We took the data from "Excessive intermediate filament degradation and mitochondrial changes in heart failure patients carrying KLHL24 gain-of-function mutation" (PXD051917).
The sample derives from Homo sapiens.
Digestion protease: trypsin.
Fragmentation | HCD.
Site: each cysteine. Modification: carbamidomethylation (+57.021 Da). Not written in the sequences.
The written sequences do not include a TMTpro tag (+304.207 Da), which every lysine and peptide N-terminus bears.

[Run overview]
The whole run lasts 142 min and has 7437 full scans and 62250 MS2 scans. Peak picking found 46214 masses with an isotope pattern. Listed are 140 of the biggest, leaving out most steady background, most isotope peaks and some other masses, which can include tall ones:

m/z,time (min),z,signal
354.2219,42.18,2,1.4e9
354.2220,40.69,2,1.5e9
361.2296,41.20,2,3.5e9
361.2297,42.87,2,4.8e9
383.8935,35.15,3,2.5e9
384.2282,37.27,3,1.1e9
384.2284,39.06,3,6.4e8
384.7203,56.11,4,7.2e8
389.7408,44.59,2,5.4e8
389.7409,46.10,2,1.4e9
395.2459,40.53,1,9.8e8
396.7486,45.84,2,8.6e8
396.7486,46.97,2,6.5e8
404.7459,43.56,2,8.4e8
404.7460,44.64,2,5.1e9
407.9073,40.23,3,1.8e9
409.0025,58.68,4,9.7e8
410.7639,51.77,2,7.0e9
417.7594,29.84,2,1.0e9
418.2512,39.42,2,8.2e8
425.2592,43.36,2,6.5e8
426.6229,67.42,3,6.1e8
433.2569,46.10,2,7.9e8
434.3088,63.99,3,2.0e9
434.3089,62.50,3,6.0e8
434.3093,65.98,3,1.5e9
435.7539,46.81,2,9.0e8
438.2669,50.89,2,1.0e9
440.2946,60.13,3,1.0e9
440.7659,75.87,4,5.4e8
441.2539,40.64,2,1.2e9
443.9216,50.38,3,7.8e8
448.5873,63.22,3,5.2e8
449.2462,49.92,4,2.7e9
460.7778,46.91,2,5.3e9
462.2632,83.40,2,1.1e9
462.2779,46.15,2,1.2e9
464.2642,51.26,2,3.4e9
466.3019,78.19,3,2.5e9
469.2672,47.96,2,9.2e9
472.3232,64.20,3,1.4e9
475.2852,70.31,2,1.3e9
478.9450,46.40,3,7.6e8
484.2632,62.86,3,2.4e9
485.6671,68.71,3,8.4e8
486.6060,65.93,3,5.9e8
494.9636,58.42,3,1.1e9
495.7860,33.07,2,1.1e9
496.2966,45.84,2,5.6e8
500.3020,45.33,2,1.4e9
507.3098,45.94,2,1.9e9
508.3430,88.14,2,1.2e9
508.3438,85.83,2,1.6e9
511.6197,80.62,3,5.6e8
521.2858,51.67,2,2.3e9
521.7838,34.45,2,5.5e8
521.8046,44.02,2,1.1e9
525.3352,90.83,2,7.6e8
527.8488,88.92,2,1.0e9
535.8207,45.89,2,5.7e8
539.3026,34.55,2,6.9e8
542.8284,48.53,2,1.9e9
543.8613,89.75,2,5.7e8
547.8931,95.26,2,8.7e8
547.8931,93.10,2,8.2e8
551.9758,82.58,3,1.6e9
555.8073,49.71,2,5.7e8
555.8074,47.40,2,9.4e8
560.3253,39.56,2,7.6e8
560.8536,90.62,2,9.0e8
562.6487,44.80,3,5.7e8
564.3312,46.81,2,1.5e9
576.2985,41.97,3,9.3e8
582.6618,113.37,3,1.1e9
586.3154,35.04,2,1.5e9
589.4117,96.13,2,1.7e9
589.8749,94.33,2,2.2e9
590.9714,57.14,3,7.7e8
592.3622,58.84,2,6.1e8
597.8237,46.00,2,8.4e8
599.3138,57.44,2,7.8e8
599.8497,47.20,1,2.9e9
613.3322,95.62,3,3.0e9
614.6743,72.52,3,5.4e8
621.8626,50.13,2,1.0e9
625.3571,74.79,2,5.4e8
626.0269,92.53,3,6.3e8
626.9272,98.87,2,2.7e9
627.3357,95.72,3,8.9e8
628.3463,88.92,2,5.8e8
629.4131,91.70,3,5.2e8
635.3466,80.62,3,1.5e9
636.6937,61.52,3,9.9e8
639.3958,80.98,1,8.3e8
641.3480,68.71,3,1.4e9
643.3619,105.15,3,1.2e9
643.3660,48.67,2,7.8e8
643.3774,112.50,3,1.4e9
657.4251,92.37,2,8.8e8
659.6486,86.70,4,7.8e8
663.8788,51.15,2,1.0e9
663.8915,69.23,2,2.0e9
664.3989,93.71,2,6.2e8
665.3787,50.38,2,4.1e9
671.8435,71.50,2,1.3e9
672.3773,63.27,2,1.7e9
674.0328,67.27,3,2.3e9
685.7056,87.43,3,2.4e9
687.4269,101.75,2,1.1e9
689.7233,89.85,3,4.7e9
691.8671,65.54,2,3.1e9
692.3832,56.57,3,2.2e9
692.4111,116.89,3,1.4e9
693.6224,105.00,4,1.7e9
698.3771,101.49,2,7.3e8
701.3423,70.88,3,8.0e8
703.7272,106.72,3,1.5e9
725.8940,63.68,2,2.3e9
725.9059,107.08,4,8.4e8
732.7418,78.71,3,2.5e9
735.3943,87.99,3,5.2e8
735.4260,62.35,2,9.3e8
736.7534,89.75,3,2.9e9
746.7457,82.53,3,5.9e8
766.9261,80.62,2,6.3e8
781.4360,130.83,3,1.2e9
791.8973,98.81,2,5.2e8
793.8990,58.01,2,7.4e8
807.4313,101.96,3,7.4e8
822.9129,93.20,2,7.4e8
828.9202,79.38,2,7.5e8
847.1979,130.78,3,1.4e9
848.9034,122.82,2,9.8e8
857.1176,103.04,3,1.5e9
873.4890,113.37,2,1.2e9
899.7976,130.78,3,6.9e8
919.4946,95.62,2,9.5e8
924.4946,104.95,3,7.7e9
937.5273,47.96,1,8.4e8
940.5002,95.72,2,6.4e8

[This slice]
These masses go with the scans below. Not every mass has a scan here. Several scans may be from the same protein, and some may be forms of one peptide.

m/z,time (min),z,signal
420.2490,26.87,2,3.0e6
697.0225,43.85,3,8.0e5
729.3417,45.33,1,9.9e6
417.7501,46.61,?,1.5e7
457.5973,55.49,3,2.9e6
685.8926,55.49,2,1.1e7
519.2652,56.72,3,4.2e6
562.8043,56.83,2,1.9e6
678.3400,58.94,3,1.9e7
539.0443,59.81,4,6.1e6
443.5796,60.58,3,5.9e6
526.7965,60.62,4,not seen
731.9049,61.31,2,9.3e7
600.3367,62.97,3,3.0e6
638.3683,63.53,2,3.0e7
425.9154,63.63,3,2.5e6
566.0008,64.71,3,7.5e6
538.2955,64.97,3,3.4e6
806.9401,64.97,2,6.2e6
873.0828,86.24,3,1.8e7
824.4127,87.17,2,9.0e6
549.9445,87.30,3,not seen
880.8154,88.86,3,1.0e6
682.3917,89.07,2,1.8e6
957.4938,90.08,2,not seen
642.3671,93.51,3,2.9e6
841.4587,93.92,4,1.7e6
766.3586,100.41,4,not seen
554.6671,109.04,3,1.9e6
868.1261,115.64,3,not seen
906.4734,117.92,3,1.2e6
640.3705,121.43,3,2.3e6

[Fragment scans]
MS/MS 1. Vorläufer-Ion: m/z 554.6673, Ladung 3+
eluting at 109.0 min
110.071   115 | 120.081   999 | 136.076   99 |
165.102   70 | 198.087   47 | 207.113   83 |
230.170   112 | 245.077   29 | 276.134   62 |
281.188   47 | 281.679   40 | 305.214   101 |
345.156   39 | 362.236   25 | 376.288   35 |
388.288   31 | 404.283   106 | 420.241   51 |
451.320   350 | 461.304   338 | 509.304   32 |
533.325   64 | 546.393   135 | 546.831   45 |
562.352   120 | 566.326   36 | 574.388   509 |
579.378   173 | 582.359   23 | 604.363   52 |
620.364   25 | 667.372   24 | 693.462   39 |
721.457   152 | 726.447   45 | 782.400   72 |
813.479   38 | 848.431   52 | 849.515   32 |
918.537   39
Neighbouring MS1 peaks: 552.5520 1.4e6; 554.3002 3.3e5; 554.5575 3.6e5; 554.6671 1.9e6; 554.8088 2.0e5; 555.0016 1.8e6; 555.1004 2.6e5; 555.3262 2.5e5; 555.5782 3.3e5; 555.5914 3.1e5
Peak annotations: 120.08 immonium F, 276.13 FQ internal, 281.68 y2-NH3++, 305.21 intact tag, 376.29 a1, 404.28 b1, 420.24 y8+++, 451.32 y1, 461.30 b2, 546.39 a3, 562.35 y2-NH3, 574.39 b3, 579.38 y2, 693.46 a4, 721.46 b4, 726.45 y3, 813.48 y4, 849.52 b5, 918.54 b6-H2O
Proposed peptide: VGIFQSFQK (0.99)

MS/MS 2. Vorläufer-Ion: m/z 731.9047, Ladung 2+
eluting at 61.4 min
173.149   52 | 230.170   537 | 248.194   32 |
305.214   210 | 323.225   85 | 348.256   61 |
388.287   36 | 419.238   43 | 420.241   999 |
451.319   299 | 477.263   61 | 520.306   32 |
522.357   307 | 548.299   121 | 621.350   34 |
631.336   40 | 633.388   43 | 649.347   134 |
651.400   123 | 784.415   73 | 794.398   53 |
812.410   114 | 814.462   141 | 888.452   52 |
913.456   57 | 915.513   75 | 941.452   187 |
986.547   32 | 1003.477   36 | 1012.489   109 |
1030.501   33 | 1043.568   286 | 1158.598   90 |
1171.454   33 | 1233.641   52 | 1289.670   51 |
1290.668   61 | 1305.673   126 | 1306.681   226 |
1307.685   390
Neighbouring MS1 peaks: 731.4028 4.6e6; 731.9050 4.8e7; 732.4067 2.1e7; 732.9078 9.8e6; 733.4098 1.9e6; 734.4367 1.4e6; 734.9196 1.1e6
Peak annotations: 305.21 intact tag, 420.24 b1, 451.32 y1, 477.26 b2, 520.31 a3, 522.36 y2, 548.30 b3, 621.35 a4, 631.34 b4-H2O, 633.39 y3-H2O, 649.35 b4, 651.40 y3, 784.42 a5, 794.40 b5-H2O, 812.41 b5, 814.46 y4, 913.46 a6, 915.51 y5, 941.45 b6, 986.55 y6, 1012.49 b7, 1043.57 y7
Proposed peptide: N[+0.9840]GATYEAK (0.99)

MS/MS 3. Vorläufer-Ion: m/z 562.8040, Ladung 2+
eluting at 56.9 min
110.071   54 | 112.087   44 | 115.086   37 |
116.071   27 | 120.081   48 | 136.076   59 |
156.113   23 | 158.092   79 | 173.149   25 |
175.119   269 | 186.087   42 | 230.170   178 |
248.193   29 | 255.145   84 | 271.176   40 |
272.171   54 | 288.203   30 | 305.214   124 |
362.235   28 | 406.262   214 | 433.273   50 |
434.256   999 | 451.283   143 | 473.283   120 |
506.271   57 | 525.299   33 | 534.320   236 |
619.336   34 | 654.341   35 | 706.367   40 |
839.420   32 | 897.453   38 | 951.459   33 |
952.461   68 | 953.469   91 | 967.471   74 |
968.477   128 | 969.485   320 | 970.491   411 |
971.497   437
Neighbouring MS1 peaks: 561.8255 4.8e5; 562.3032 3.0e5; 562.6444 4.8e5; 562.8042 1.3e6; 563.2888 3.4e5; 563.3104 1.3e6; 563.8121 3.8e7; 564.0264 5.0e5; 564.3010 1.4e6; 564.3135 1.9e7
Peak annotations: 112.09 immonium R-NH3, 120.08 immonium F, 158.09 y1-NH3, 175.12 y1, 255.15 y2-NH3, 272.17 y2, 305.21 intact tag, 362.24 b1, 506.27 y4, 619.34 b3, 706.37 b4
Proposed peptide: GQESFPR (0.90)

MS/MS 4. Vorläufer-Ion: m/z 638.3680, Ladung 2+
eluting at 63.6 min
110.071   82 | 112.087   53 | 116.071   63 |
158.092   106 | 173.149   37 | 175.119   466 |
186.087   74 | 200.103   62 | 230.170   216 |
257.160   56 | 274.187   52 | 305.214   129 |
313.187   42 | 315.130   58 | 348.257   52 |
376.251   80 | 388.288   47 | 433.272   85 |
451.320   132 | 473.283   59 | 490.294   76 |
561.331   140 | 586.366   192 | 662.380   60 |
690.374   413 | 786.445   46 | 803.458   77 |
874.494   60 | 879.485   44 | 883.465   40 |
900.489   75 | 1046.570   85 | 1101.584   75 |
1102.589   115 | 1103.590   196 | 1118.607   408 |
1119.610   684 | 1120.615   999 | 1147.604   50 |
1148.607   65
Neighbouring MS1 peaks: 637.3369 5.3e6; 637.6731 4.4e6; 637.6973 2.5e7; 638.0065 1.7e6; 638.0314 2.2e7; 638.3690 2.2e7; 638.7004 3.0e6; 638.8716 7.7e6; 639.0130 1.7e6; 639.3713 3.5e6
Peak annotations: 112.09 immonium R-NH3, 158.09 y1-NH3, 175.12 y1, 257.16 y2-NH3, 274.19 y2, 305.21 intact tag, 313.19 IAQ internal, 315.13 NAE internal, 348.26 a1, 376.25 b1, 473.28 y4, 490.29 b2, 561.33 b3, 586.37 y5, 662.38 a4, 690.37 b4, 786.45 y7, 803.46 b5, 874.49 b6, 883.47 y8-NH3, 900.49 y8
Proposed peptide: ANAEIAQVR (0.99)

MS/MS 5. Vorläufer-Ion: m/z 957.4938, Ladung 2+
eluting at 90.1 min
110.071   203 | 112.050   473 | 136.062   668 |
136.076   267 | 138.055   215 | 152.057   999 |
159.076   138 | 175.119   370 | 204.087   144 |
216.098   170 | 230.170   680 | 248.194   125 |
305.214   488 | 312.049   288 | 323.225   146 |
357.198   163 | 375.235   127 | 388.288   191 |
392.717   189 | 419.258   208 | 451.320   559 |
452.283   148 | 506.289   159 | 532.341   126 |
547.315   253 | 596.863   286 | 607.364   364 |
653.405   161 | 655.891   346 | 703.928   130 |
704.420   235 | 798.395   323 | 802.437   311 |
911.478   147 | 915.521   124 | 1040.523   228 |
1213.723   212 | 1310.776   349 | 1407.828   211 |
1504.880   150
Peak annotations: 136.08 immonium Y, 305.21 intact tag, 419.26 b1, 451.32 y1, 506.29 b2, 798.40 b4, 911.48 b5, 1040.52 b6
Proposed peptide: NSYEIEYMEK (0.99)

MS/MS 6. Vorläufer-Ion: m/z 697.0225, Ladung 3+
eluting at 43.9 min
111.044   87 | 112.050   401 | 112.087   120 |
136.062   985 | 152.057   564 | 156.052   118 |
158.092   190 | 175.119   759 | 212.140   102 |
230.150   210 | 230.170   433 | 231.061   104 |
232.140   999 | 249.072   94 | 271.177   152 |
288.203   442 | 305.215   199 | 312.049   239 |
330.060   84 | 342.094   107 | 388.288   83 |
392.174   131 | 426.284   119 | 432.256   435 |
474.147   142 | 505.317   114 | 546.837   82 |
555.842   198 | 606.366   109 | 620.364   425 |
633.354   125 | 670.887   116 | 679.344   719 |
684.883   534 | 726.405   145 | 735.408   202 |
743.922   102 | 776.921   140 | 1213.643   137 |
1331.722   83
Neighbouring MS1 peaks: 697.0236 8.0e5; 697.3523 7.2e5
Peak annotations: no assignments
Proposed peptide: not identified

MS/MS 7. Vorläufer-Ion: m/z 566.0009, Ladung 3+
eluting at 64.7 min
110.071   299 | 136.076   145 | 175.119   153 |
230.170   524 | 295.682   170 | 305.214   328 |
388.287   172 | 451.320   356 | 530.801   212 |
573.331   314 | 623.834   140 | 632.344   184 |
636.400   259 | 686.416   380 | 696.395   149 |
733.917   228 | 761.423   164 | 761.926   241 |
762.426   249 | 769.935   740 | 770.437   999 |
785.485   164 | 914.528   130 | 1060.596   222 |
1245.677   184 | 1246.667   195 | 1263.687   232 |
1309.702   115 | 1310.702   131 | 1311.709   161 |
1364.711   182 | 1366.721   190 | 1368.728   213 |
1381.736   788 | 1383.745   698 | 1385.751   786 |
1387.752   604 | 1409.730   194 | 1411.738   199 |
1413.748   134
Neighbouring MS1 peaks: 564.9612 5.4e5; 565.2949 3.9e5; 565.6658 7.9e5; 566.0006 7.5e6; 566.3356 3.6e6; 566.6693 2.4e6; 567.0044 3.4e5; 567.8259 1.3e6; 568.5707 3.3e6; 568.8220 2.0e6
Peak annotations: 295.68 b2++, 305.21 intact tag, 451.32 y1, 530.80 b6++, 573.33 b2-NH3, 636.40 y3, 686.42 b3-NH3, 785.49 b4-NH3, 914.53 b5-NH3, 1060.60 b6, 1245.68 b8
Proposed peptide: ERIVEEANK (0.90)

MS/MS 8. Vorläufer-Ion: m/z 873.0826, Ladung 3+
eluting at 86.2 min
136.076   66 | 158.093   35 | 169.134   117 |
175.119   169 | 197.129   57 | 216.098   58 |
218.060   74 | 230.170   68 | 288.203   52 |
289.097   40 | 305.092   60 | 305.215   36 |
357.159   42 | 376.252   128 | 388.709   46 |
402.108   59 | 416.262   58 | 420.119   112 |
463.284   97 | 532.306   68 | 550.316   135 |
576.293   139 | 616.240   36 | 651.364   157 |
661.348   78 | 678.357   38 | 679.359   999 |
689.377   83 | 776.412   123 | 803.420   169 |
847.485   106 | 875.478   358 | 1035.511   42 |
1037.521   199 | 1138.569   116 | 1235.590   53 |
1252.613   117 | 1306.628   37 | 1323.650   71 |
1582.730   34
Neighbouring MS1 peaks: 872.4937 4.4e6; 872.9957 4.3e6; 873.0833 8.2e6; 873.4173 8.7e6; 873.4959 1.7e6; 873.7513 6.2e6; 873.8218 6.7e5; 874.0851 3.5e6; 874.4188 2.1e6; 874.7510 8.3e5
Peak annotations: 136.08 immonium Y, 158.09 y1-NH3, 169.13 PV-CO internal, 175.12 y1, 197.13 PV internal, 216.10 NT internal, 218.06 CG internal, 288.20 y2, 289.10 CQ internal, 305.09 CGS internal, 305.22 intact tag, 357.16 PVC internal, 376.25 b1, 416.26 y3, 420.12 CGSD internal, 463.28 b2, 532.31 b3-H2O, 550.32 b3, 576.29 y4, 616.24 PVCGSD internal, 651.36 a4, 661.35 b4-H2O, 679.36 b4, 689.38 y5, 776.41 b5, 803.42 y6, 847.49 a6, 875.48 b6, 1035.51 b7, 1037.52 y8, 1138.57 y9, 1235.59 y10-NH3, 1252.61 y10, 1306.63 y11-NH3, 1323.65 y11, 1582.73 y14
Proposed peptide: ASSEPVCGSDANTYANLCQLR (0.99)

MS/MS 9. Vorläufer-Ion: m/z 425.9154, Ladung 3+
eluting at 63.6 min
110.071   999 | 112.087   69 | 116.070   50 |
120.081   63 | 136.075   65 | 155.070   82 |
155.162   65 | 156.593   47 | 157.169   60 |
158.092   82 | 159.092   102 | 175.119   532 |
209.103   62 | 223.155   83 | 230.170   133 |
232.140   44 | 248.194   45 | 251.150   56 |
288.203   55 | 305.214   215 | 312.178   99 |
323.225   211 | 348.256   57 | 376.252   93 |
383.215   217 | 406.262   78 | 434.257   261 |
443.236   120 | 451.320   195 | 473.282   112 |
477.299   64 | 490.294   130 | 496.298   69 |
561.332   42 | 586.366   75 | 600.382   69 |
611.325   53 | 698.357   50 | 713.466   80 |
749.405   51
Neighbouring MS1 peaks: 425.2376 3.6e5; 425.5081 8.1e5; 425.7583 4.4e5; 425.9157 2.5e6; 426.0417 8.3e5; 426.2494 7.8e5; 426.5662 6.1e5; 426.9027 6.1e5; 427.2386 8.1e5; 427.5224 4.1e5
Same neutral mass as scan 4, in a different charge state and at about the same time. Recurring here: scan 4's b1, b2, b3, y1, y4 and y5.
Peak annotations: 112.09 immonium R-NH3, 158.09 y1-NH3, 175.12 y1, 305.21 intact tag, 348.26 a1, 376.25 b1, 473.28 y4, 490.29 b2, 561.33 b3, 586.37 y5
Proposed peptide: ANAEIAQVR (0.99)

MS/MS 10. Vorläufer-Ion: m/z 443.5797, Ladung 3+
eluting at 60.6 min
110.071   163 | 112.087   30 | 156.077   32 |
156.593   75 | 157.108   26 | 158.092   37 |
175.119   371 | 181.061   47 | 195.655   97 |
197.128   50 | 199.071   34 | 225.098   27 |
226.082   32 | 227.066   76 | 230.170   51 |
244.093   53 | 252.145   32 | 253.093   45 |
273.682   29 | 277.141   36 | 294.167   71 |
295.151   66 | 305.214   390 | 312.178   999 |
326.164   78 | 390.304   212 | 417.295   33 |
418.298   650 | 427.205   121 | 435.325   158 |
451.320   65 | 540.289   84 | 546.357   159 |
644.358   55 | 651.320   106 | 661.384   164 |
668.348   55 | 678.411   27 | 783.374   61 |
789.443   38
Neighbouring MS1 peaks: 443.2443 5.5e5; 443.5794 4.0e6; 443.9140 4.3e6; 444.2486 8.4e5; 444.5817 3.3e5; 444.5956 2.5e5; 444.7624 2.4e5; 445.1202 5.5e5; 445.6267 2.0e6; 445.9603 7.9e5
Peak annotations: 110.07 immonium H, 112.09 immonium R-NH3, 156.59 y2++, 157.11 y1-H2O, 158.09 y1-NH3, 175.12 y1, 225.10 DH-CO internal, 244.09 QD internal, 253.09 DH internal, 294.17 y2-H2O, 295.15 y2-NH3, 305.21 intact tag, 312.18 y2, 326.16 y5-NH3++, 390.30 a1, 418.30 b1, 427.21 y3, 540.29 y4, 546.36 b2, 644.36 b3-NH3, 651.32 y5-NH3, 661.38 b3, 668.35 y5, 783.37 y6, 789.44 b4
Proposed peptide: LQDQLDHR (0.99)

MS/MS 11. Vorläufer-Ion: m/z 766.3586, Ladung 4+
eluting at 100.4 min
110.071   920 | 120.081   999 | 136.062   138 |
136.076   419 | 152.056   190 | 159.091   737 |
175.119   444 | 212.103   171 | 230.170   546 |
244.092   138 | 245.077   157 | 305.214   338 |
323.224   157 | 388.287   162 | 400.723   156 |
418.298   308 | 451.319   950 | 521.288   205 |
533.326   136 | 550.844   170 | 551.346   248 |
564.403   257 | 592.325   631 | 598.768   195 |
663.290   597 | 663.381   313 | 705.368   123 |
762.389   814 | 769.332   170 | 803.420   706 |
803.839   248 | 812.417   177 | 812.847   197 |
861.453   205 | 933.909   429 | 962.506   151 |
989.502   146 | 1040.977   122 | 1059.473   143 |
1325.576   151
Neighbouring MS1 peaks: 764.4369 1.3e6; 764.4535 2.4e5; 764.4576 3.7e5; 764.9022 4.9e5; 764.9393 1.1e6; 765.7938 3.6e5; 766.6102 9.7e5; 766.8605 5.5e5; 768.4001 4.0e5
Peak annotations: 110.07 immonium H, 120.08 immonium F, 136.08 immonium Y, 159.09 immonium W, 175.12 y1, 305.21 intact tag, 521.29 b2, 598.77 b8++, 663.29 b9++, 705.37 y6, 762.39 y7, 769.33 b11++, 803.84 b12-H2O++, 812.85 b12++, 861.45 y8, 933.91 b14++, 962.51 y9, 1059.47 b7, 1325.58 b9
Proposed peptide: ESGYCTGHEPDSLEFSTVGGWVSTR (0.99)

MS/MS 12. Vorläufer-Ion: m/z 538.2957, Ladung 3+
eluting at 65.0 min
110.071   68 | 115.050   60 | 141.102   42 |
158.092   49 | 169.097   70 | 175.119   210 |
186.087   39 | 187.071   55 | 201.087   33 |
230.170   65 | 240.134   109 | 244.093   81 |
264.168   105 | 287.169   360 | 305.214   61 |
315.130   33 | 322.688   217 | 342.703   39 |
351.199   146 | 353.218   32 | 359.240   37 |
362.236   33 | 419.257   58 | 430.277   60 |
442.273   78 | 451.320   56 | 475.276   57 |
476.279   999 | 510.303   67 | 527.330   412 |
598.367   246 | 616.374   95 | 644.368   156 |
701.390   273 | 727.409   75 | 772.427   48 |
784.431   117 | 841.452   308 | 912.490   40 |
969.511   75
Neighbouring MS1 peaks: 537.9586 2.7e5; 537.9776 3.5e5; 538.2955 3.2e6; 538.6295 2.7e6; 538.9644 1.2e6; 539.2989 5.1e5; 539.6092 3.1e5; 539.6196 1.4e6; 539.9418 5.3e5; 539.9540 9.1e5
Peak annotations: 115.05 GG internal, 141.10 PA-CO internal, 158.09 y1-NH3, 169.10 PA internal, 175.12 y1, 186.09 GAG internal, 187.07 GE internal, 201.09 EA internal, 240.13 APA internal, 244.09 GGE internal, 264.17 y5++, 305.21 intact tag, 315.13 AGGE internal, 353.22 PAAL internal, 359.24 y3, 362.24 b1, 419.26 b2, 430.28 y4, 476.28 b3, 510.30 y5-NH3, 527.33 y5, 598.37 y6, 616.37 a5, 644.37 b5, 701.39 b6, 727.41 y7, 772.43 b7, 784.43 y8, 841.45 y9, 912.49 y10, 969.51 y11
Proposed peptide: GGGPAGAGGEAPAALR (0.99)

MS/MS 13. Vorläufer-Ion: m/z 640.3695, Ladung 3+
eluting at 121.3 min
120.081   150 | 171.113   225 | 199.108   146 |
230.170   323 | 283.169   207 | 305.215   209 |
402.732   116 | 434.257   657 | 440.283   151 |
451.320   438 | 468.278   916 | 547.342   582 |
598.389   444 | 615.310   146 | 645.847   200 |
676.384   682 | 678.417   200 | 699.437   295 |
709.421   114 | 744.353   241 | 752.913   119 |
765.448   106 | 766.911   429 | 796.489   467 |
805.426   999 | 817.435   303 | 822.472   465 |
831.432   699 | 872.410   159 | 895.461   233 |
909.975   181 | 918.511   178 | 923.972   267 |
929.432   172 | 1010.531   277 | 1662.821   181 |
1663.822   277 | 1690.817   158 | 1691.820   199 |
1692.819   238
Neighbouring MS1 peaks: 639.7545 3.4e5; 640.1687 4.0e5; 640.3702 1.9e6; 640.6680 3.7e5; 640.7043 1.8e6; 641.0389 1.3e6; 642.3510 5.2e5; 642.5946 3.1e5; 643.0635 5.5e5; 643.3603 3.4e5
Peak annotations: 120.08 immonium F, 305.22 intact tag, 440.28 a1, 451.32 y1, 468.28 b1, 598.39 y2, 678.42 b3, 699.44 y3, 765.45 b4, 796.49 y4, 822.47 b5, 1010.53 b7
Proposed peptide: YPLSGMGLPTFK (0.99)

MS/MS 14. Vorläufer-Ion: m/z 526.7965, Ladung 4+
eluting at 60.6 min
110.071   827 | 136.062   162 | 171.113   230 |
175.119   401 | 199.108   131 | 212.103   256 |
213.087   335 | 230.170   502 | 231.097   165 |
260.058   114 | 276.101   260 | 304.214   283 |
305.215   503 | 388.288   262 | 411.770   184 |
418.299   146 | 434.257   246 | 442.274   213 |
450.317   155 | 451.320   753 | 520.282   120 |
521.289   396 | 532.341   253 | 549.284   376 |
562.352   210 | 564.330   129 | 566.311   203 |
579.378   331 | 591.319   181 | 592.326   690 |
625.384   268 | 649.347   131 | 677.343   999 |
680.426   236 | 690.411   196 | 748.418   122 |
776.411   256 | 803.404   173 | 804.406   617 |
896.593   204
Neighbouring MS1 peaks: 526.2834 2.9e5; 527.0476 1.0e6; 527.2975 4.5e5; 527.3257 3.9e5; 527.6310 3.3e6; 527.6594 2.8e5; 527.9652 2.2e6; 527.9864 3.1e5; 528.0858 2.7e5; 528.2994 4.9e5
Peak annotations: 110.07 immonium H, 175.12 y1, 304.21 y2++, 305.22 intact tag, 418.30 b1, 532.34 b2
Proposed peptide: LNHQEVVEEDKR (0.60)

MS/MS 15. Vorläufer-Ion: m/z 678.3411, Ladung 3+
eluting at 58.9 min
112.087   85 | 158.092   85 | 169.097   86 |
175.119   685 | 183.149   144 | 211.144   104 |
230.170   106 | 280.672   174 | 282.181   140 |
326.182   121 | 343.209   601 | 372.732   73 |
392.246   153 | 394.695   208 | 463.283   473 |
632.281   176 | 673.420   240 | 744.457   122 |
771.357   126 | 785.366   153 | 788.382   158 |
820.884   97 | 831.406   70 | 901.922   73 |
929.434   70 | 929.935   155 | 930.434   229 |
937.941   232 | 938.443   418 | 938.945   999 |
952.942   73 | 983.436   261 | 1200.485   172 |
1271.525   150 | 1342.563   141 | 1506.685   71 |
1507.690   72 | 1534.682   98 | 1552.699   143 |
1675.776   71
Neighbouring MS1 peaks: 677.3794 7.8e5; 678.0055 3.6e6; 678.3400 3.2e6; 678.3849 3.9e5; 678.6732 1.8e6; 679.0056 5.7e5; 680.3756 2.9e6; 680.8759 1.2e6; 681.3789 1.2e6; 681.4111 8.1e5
Peak annotations: 112.09 immonium R-NH3, 158.09 y1-NH3, 169.10 AP internal, 175.12 y1, 183.15 PL-CO internal, 211.14 PL internal, 282.18 APL internal, 326.18 y3-NH3, 343.21 y3, 392.25 b1, 394.70 y6++, 463.28 b2, 632.28 y5, 673.42 b4, 744.46 b5, 771.36 y6-NH3, 785.37 y14++, 788.38 y6, 820.88 y15++, 983.44 y8-NH3, 1200.49 y10-NH3, 1271.53 y11-NH3, 1342.56 y12-NH3, 1552.70 y14-NH3
Proposed peptide: SAPLAAGCPDRCEPAR selected as M+1 (0.99)

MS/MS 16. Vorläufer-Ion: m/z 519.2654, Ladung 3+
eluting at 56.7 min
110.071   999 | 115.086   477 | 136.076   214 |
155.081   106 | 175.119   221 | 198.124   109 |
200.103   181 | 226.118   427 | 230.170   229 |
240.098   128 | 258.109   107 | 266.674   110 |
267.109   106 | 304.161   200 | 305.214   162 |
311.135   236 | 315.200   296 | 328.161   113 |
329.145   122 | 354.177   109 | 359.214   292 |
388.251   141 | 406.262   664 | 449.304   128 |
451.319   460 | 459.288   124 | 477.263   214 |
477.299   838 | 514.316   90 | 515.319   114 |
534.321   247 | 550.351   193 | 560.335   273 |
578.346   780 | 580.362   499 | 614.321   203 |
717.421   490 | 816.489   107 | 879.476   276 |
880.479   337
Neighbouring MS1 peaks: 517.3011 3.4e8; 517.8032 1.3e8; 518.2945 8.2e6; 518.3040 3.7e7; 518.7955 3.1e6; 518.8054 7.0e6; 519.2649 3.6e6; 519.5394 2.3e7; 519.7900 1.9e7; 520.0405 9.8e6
Peak annotations: no assignments
Proposed peptide: unassigned

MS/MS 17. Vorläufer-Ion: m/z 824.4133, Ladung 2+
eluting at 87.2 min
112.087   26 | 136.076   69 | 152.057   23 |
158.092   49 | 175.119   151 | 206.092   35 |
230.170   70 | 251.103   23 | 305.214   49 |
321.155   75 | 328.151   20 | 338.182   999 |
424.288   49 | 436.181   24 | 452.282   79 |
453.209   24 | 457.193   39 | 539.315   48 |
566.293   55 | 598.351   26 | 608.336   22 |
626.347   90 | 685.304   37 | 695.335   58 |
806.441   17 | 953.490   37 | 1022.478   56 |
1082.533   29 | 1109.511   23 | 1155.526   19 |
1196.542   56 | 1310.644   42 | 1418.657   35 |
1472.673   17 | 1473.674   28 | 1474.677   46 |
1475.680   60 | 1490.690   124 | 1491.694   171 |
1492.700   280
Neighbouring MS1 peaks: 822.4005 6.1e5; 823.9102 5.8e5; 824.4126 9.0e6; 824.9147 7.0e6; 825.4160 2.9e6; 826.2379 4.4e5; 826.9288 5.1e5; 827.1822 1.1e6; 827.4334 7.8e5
Peak annotations: 112.09 immonium R-NH3, 136.08 immonium Y, 158.09 y1-NH3, 175.12 y1, 305.21 intact tag, 321.16 y2-NH3, 328.15 PTE internal, 338.18 y2, 424.29 a1, 436.18 y3-NH3, 452.28 b1, 453.21 y3, 457.19 PTEE internal, 539.32 b2, 566.29 y4, 598.35 a3, 608.34 b3-H2O, 626.35 b3, 685.30 PTEELD internal, 695.34 y5, 806.44 b5-H2O, 953.49 b6, 1022.48 y8, 1082.53 b7, 1109.51 y9, 1196.54 y10, 1310.64 b9
Proposed peptide: FSSPTEELDYR (0.99)

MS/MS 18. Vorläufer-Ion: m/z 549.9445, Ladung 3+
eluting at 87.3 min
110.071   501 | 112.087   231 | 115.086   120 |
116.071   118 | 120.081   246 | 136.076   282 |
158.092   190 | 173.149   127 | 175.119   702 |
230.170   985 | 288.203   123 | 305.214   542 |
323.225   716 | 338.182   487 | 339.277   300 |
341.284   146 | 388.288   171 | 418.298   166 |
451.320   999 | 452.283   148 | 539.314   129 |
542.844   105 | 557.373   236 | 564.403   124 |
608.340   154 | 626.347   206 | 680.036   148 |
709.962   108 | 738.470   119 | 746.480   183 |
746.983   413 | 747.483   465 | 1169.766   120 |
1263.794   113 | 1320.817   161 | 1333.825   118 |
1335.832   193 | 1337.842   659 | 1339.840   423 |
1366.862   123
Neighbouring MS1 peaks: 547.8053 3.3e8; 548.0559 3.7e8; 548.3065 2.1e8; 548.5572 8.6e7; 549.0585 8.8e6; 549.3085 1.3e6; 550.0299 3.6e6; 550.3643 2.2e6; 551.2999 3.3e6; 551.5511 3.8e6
The same neutral mass as scan 17, at another charge and at about the same time. Shared peaks include that scan's b1, b2, b3, y1 and y2.
Peak annotations: 112.09 immonium R-NH3, 120.08 immonium F, 136.08 immonium Y, 158.09 y1-NH3, 175.12 y1, 305.21 intact tag, 338.18 y2, 452.28 b1, 539.31 b2, 608.34 b3-H2O, 626.35 b3
Proposed peptide: FSSPTEELDYR (0.99)

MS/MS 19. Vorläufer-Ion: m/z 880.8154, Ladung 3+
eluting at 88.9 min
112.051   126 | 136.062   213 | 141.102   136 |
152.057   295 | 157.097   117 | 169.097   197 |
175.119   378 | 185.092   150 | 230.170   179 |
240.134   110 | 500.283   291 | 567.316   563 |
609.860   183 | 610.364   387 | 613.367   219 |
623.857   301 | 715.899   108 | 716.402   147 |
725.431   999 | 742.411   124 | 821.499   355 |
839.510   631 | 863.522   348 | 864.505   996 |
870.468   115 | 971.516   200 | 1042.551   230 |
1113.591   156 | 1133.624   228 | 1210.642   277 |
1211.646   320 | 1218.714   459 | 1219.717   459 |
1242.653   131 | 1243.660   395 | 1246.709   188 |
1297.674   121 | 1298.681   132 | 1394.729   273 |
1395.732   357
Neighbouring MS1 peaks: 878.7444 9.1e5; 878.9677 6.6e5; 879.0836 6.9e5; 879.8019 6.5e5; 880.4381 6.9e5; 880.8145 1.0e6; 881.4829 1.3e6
Peak annotations: 175.12 y1, 240.13 PAA internal, 500.28 y4, 567.32 b8++, 613.37 y5, 623.86 b9++, 715.90 b11++, 716.40 b11++ 13C, 742.41 y6, 870.47 y7, 971.52 y8, 1042.55 y9, 1113.59 y10, 1133.62 b8, 1210.64 y11, 1211.65 y11 13C, 1218.71 a9, 1219.72 a9 13C, 1246.71 b9, 1297.67 y12, 1298.68 y12 13C, 1394.73 y13, 1395.73 y13 13C
Proposed peptide: SRQELASGLPSPAATQELPVER (0.99)

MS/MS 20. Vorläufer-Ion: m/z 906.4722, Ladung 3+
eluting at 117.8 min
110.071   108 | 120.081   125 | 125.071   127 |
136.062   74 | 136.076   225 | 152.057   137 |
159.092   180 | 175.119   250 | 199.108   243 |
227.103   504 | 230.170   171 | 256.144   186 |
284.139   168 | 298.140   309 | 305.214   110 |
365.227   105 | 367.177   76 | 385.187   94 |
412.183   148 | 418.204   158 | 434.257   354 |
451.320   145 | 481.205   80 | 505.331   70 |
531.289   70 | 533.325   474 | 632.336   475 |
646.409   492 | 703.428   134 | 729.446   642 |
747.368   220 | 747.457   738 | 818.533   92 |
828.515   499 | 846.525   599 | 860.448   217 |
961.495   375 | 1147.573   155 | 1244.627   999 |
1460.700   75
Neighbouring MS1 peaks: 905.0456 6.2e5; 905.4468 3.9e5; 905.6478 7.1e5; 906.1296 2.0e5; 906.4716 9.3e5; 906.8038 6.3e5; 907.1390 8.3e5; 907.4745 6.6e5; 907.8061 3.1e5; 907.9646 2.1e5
Peak annotations: 159.09 immonium W, 175.12 y1, 199.11 PE-CO internal, 227.10 PE internal, 256.14 PW-CO internal, 284.14 PW internal, 298.14 PEA internal, 305.21 intact tag, 367.18 PWT-H2O internal, 385.19 PWT internal, 412.18 PEAN internal, 418.20 y4, 434.26 b1, 505.33 a2, 531.29 y5, 533.33 b2, 632.34 y6, 646.41 b3, 729.45 b4-H2O, 747.37 y7, 747.46 b4, 818.53 a5, 828.52 b5-H2O, 846.53 b5, 860.45 y8, 961.50 y9, 1147.57 y10, 1244.63 y11, 1460.70 y13
Proposed peptide: EVLTVPEANSEPWTLDTLGGER (0.99)

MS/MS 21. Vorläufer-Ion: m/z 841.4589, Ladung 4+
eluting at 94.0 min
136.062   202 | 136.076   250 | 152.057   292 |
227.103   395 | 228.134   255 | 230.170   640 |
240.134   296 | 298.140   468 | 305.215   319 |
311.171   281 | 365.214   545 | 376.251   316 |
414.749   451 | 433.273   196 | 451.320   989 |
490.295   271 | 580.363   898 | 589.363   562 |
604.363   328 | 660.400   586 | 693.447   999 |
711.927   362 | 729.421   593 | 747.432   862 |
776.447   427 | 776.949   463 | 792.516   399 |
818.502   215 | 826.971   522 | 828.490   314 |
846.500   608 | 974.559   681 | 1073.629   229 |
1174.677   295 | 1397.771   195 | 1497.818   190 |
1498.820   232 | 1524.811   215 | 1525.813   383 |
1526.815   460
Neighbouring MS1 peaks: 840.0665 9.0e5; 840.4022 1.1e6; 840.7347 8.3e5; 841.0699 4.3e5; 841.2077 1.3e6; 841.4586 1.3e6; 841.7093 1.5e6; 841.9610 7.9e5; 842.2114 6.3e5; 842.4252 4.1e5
Peak annotations: 227.10 PE internal, 228.13 VQ internal, 240.13 APA internal, 298.14 PEA internal, 305.22 intact tag, 311.17 APAA internal, 433.27 b1, 451.32 y1, 490.30 b2, 580.36 y2, 589.36 b3, 660.40 b4, 693.45 y3, 729.42 b5-H2O, 747.43 b5, 792.52 y4, 818.50 a6, 828.49 b6-H2O, 846.50 b6, 974.56 b7, 1073.63 b8, 1174.68 b9
Proposed peptide: QGVASVQVTPEAPAAAQQGTESSAVLEK selected as M+1 (0.90)

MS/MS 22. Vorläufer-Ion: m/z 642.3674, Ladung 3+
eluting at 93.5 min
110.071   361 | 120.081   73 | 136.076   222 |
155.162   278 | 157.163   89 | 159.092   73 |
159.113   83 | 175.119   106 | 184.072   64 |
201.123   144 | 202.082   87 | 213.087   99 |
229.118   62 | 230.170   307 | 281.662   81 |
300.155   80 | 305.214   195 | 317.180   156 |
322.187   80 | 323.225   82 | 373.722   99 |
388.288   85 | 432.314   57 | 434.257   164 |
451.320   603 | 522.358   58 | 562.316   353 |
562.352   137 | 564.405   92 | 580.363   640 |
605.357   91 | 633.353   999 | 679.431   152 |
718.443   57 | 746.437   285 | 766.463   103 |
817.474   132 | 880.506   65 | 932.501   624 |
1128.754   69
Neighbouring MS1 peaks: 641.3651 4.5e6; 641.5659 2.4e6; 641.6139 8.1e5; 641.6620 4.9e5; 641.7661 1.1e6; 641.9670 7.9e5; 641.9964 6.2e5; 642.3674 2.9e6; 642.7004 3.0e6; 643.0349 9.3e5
Peak annotations: 184.07 NS-H2O internal, 201.12 DL-CO internal, 202.08 NS internal, 229.12 DL internal, 300.16 LAD internal, 305.21 intact tag, 434.26 b1, 451.32 y1, 562.32 b2, 562.35 y2-H2O, 580.36 y2, 605.36 a3, 633.35 b3, 679.43 y3, 718.44 a4, 746.44 b4, 766.46 y4, 817.47 b5, 880.51 y5, 932.50 b6
Proposed peptide: EQALADLNSVEK (0.99)

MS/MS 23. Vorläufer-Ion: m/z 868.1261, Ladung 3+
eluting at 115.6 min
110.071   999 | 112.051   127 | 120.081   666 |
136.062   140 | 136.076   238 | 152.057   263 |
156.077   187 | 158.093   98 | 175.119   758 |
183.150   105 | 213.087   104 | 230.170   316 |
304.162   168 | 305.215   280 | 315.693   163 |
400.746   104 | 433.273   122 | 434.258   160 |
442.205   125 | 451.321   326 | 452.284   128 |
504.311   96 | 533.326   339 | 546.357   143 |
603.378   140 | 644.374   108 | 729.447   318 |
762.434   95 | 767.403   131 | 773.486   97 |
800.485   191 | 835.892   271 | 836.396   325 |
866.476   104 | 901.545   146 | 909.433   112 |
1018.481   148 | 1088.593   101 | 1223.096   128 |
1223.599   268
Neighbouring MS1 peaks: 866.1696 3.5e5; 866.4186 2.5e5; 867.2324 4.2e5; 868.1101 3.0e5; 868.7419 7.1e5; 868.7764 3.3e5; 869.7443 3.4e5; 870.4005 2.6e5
Peak annotations: 110.07 immonium H, 120.08 immonium F, 156.08 y1, 305.22 intact tag, 434.26 b1, 442.21 y4, 533.33 b2, 729.45 b4, 800.49 b5, 1088.59 b9
Proposed peptide: EVPVASGSGFIVSEDGLIVTNAH (0.90)

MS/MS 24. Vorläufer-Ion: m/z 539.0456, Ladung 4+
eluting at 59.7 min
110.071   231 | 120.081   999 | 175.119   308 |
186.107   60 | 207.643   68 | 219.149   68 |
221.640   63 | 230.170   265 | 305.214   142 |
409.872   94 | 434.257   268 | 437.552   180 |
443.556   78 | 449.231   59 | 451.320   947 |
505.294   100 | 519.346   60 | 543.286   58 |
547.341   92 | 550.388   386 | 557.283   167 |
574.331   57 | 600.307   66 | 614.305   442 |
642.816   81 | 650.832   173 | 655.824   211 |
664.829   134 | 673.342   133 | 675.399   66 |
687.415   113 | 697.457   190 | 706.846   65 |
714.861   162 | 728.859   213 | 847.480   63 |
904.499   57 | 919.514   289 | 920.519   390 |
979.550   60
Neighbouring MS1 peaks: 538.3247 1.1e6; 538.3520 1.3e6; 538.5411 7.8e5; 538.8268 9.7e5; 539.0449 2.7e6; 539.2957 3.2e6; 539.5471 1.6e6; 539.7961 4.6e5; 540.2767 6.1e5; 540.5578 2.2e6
Peak annotations: 110.07 immonium H, 120.08 immonium F, 305.21 intact tag, 409.87 b8+++, 434.26 b1, 443.56 b9+++, 451.32 y1, 505.29 b2, 550.39 y2, 557.28 b7++, 614.31 b8++, 655.82 b9-H2O++, 664.83 b9++, 697.46 y3, 728.86 b10++
Proposed peptide: EAHDRAENTQFVK (0.99)

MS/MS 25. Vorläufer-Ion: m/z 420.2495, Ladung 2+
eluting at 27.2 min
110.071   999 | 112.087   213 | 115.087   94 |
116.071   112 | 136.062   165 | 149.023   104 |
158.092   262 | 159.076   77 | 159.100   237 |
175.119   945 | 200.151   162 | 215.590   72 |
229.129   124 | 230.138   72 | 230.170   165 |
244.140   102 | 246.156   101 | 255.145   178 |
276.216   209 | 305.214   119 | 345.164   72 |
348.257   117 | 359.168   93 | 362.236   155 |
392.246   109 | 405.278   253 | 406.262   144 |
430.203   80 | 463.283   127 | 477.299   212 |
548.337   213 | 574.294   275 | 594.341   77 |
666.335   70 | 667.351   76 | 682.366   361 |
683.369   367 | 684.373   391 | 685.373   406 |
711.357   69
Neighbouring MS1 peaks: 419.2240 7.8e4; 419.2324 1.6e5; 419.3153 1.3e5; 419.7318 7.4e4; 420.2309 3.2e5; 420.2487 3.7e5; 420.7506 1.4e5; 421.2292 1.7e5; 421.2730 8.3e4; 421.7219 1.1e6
Peak annotations: no assignments
Proposed peptide: not identified

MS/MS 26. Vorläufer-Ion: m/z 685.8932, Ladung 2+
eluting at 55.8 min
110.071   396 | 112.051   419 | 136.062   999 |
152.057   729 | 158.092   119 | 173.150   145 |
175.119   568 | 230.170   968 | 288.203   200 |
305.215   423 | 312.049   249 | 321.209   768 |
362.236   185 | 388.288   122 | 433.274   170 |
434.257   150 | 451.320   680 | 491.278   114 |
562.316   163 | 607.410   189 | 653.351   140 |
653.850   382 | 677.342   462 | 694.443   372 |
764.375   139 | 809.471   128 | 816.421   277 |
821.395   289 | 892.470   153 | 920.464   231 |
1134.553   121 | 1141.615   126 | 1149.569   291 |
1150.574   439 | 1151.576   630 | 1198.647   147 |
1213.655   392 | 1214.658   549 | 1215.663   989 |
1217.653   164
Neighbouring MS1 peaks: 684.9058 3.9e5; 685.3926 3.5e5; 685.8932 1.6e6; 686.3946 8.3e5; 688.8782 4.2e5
Peak annotations: 305.22 intact tag, 362.24 b1, 433.27 b2, 451.32 y1, 562.32 b3, 607.41 y3, 677.34 b4, 694.44 y4, 764.38 b5, 809.47 y5, 821.40 b6, 892.47 a7, 920.46 b7
Proposed peptide: GAEDSGVK (0.99)

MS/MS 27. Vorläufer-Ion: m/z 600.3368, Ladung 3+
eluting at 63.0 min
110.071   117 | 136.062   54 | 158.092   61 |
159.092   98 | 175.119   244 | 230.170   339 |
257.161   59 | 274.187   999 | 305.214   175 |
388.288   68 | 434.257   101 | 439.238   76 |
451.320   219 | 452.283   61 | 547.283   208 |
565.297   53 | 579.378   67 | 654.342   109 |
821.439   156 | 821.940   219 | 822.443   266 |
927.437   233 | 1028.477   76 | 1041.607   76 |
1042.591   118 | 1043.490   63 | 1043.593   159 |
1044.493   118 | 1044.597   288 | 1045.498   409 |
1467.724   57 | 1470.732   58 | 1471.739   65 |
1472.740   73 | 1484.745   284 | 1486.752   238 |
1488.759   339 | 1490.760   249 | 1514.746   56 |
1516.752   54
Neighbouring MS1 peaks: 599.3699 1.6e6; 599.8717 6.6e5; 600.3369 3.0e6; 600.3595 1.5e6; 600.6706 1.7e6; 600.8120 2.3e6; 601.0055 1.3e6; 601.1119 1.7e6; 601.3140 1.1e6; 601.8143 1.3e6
Peak annotations: 305.21 intact tag, 434.26 b1, 451.32 y1, 547.28 b2-H2O, 565.30 b2, 579.38 y2
Proposed peptide: EMQREEIQK (0.90)

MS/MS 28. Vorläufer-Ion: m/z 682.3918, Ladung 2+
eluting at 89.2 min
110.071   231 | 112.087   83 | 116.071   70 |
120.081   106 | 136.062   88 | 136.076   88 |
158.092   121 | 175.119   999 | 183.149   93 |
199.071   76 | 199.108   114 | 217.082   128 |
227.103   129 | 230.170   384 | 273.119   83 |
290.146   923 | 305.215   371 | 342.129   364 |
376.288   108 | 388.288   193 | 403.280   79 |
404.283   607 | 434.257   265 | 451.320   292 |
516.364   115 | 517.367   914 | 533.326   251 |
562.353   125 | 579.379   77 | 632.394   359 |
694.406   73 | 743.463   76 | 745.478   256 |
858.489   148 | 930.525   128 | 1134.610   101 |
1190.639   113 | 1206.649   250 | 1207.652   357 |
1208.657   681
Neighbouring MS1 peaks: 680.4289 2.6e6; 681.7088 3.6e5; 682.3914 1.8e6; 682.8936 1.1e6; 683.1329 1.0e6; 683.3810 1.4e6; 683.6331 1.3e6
Peak annotations: 112.09 immonium R-NH3, 158.09 y1-NH3, 175.12 y1, 273.12 y2-NH3, 290.15 y2, 305.22 intact tag, 434.26 b1, 533.33 b2, 632.39 b3, 745.48 b4, 930.53 y8
Proposed peptide: EVVLLTDDR (0.99)

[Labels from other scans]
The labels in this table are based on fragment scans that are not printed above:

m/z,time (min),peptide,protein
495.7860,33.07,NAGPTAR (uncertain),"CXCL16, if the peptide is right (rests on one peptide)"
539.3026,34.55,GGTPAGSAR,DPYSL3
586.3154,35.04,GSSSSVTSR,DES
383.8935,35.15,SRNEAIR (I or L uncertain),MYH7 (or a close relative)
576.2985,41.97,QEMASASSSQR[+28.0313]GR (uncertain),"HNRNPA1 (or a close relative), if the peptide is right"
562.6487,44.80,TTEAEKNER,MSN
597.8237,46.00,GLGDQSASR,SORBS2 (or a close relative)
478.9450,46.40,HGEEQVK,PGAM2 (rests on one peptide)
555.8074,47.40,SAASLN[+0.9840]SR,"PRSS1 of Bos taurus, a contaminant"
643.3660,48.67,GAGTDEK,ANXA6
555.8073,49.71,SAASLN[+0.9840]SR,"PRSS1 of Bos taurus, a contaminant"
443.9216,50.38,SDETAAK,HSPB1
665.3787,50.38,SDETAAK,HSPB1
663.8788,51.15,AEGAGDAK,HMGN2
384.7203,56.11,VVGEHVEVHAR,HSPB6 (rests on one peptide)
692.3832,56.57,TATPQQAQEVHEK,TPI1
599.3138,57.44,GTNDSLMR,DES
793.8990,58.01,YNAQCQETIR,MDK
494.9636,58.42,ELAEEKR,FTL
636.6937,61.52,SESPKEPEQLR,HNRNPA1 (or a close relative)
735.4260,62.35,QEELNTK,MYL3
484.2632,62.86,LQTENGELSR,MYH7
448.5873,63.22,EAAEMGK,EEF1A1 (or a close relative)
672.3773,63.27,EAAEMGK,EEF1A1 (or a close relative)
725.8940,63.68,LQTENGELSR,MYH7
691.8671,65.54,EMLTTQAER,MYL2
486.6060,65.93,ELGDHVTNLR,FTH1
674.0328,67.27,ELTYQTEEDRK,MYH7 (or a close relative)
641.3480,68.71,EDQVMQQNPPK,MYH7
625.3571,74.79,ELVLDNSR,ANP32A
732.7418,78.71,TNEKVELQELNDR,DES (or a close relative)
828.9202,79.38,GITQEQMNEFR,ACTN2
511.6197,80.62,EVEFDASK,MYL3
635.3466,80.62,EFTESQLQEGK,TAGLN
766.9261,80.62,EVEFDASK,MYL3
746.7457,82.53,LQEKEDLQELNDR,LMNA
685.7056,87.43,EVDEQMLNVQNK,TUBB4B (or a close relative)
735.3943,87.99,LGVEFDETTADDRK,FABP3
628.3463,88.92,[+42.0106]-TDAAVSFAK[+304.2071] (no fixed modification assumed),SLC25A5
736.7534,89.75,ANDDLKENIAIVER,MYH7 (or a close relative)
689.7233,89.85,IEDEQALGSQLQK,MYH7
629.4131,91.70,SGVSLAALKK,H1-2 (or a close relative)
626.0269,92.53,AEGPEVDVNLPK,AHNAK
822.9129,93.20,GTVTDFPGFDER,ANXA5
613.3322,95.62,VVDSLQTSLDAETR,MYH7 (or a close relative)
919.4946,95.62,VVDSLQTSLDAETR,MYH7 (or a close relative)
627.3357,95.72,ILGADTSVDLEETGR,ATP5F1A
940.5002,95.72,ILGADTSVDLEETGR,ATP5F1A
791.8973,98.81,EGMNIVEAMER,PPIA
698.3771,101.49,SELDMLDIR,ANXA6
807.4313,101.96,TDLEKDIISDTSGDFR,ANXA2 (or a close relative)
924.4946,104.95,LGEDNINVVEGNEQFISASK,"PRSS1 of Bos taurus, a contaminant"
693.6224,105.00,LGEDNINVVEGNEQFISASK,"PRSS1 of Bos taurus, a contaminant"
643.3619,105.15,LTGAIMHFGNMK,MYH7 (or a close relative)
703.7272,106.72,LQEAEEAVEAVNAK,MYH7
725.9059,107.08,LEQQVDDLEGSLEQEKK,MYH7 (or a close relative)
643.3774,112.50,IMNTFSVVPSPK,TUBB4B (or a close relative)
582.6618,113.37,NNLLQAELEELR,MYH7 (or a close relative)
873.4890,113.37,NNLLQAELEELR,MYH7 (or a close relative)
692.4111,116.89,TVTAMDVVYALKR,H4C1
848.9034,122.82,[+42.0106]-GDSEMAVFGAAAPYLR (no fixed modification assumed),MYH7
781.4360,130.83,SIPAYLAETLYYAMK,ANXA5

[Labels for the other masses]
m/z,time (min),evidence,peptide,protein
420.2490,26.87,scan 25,no label,-
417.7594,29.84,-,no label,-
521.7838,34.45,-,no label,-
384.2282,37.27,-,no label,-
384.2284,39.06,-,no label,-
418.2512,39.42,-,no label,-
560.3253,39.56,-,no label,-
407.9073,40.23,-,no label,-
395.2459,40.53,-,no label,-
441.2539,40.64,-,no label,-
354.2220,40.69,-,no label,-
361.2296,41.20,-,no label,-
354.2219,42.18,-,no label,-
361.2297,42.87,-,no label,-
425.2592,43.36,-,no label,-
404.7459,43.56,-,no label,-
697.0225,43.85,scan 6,no label,-
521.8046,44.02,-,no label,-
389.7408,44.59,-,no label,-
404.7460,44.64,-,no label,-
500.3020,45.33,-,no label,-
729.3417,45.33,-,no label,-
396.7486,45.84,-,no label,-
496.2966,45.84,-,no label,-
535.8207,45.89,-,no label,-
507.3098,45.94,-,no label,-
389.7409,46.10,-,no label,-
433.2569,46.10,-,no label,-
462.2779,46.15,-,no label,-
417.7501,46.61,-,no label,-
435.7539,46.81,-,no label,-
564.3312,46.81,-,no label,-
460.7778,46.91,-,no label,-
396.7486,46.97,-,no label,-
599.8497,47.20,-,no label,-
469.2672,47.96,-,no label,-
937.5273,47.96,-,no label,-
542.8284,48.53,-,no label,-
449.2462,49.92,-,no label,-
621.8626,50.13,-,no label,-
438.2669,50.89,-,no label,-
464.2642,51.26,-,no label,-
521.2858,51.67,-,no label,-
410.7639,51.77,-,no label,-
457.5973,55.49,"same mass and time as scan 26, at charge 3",GAEDSGVK,TACC2
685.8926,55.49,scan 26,GAEDSGVK,TACC2
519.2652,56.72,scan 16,no label,-
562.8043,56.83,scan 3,GQESFPR,SMG6
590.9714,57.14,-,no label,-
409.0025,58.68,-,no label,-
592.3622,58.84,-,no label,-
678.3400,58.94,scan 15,SAPLAAGCPDRCEPAR selected as M+1,HTRA1
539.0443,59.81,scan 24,EAHDRAENTQFVK,HMOX2
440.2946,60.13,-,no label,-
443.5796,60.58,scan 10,LQDQLDHR,ORAI1
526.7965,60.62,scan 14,LNHQEVVEEDKR (uncertain),"SYF2, if the peptide is right"
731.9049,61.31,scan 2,N[+0.9840]GATYEAK,HTRA1
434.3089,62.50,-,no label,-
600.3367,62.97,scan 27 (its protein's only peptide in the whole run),EMQREEIQK,GOLGA5 (rests on one peptide)
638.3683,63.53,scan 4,ANAEIAQVR,TACC2
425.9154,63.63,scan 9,ANAEIAQVR,TACC2
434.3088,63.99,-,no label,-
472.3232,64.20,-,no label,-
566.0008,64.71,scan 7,ERIVEEANK,HMOX2
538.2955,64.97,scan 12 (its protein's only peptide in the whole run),GGGPAGAGGEAPAALR,EXOSC6 (rests on one peptide)
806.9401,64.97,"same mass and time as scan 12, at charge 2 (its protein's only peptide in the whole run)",GGGPAGAGGEAPAALR,EXOSC6 (rests on one peptide)
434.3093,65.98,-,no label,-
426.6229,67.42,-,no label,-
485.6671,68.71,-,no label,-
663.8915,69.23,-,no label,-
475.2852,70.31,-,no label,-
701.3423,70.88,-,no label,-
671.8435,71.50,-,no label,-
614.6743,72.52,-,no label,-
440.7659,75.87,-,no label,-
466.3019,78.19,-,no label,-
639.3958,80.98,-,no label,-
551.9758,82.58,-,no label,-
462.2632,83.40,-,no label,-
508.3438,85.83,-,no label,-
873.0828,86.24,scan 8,ASSEPVCGSDANTYANLCQLR,HTRA1
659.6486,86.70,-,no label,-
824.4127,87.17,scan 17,FSSPTEELDYR,TACC2
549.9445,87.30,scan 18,FSSPTEELDYR,TACC2
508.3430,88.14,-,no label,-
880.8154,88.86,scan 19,SRQELASGLPSPAATQELPVER,TACC2
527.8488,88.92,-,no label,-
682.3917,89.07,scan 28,EVVLLTDDR,SMG6
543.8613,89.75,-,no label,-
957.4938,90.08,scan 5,NSYEIEYMEK,TACC2
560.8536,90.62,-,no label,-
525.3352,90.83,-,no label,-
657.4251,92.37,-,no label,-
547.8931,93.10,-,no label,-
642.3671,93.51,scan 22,EQALADLNSVEK,TACC2
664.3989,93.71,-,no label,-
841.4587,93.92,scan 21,QGVASVQVTPEAPAAAQQGTESSAVLEK selected as M+1,TACC2
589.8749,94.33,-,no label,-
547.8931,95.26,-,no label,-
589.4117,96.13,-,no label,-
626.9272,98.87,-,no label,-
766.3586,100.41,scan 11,ESGYCTGHEPDSLEFSTVGGWVSTR,AGPS
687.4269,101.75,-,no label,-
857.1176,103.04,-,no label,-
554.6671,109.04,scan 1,VGIFQSFQK,DDX28
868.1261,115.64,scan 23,EVPVASGSGFIVSEDGLIVTNAH,HTRA1
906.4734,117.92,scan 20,EVLTVPEANSEPWTLDTLGGER,TACC2
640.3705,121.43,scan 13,YPLSGMGLPTFK,AGPS
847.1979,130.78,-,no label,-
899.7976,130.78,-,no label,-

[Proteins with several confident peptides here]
- Scans 2, 8, 15 and 23: 4 peptides of Serine protease HTRA1 (HTRA1, Q92743). These scans cover residues 30-45, 113-133, 198-220 and 234-241 of its 480 residues.
- Scans 3 and 28: 2 peptides of Telomerase-binding protein EST1A (SMG6, Q86US8). These scans cover residues 117-123 and 1385-1393 of its 1419 residues.
- Scans 4, 5, 9, 17, 18, 19, 20, 21, 22 and 26: 8 peptides of Transforming acidic coiled-coil-containing protein 2 (TACC2, O95359). These scans cover residues 241-268, 1247-1254, 1552-1573, 1639-1660, 2510-2530, 2819-2830 and 2888-2896 of its 2948 residues.
- Scans 7 and 24: 2 peptides of Heme oxygenase 2 (HMOX2, P30519). These scans cover residues 43-55 and 217-225 of its 316 residues.
- Scans 11 and 13: 2 peptides of Alkyldihydroxyacetonephosphate synthase, peroxisomal (AGPS, O00116). These scans cover residues 118-129 and 293-317 of its 658 residues.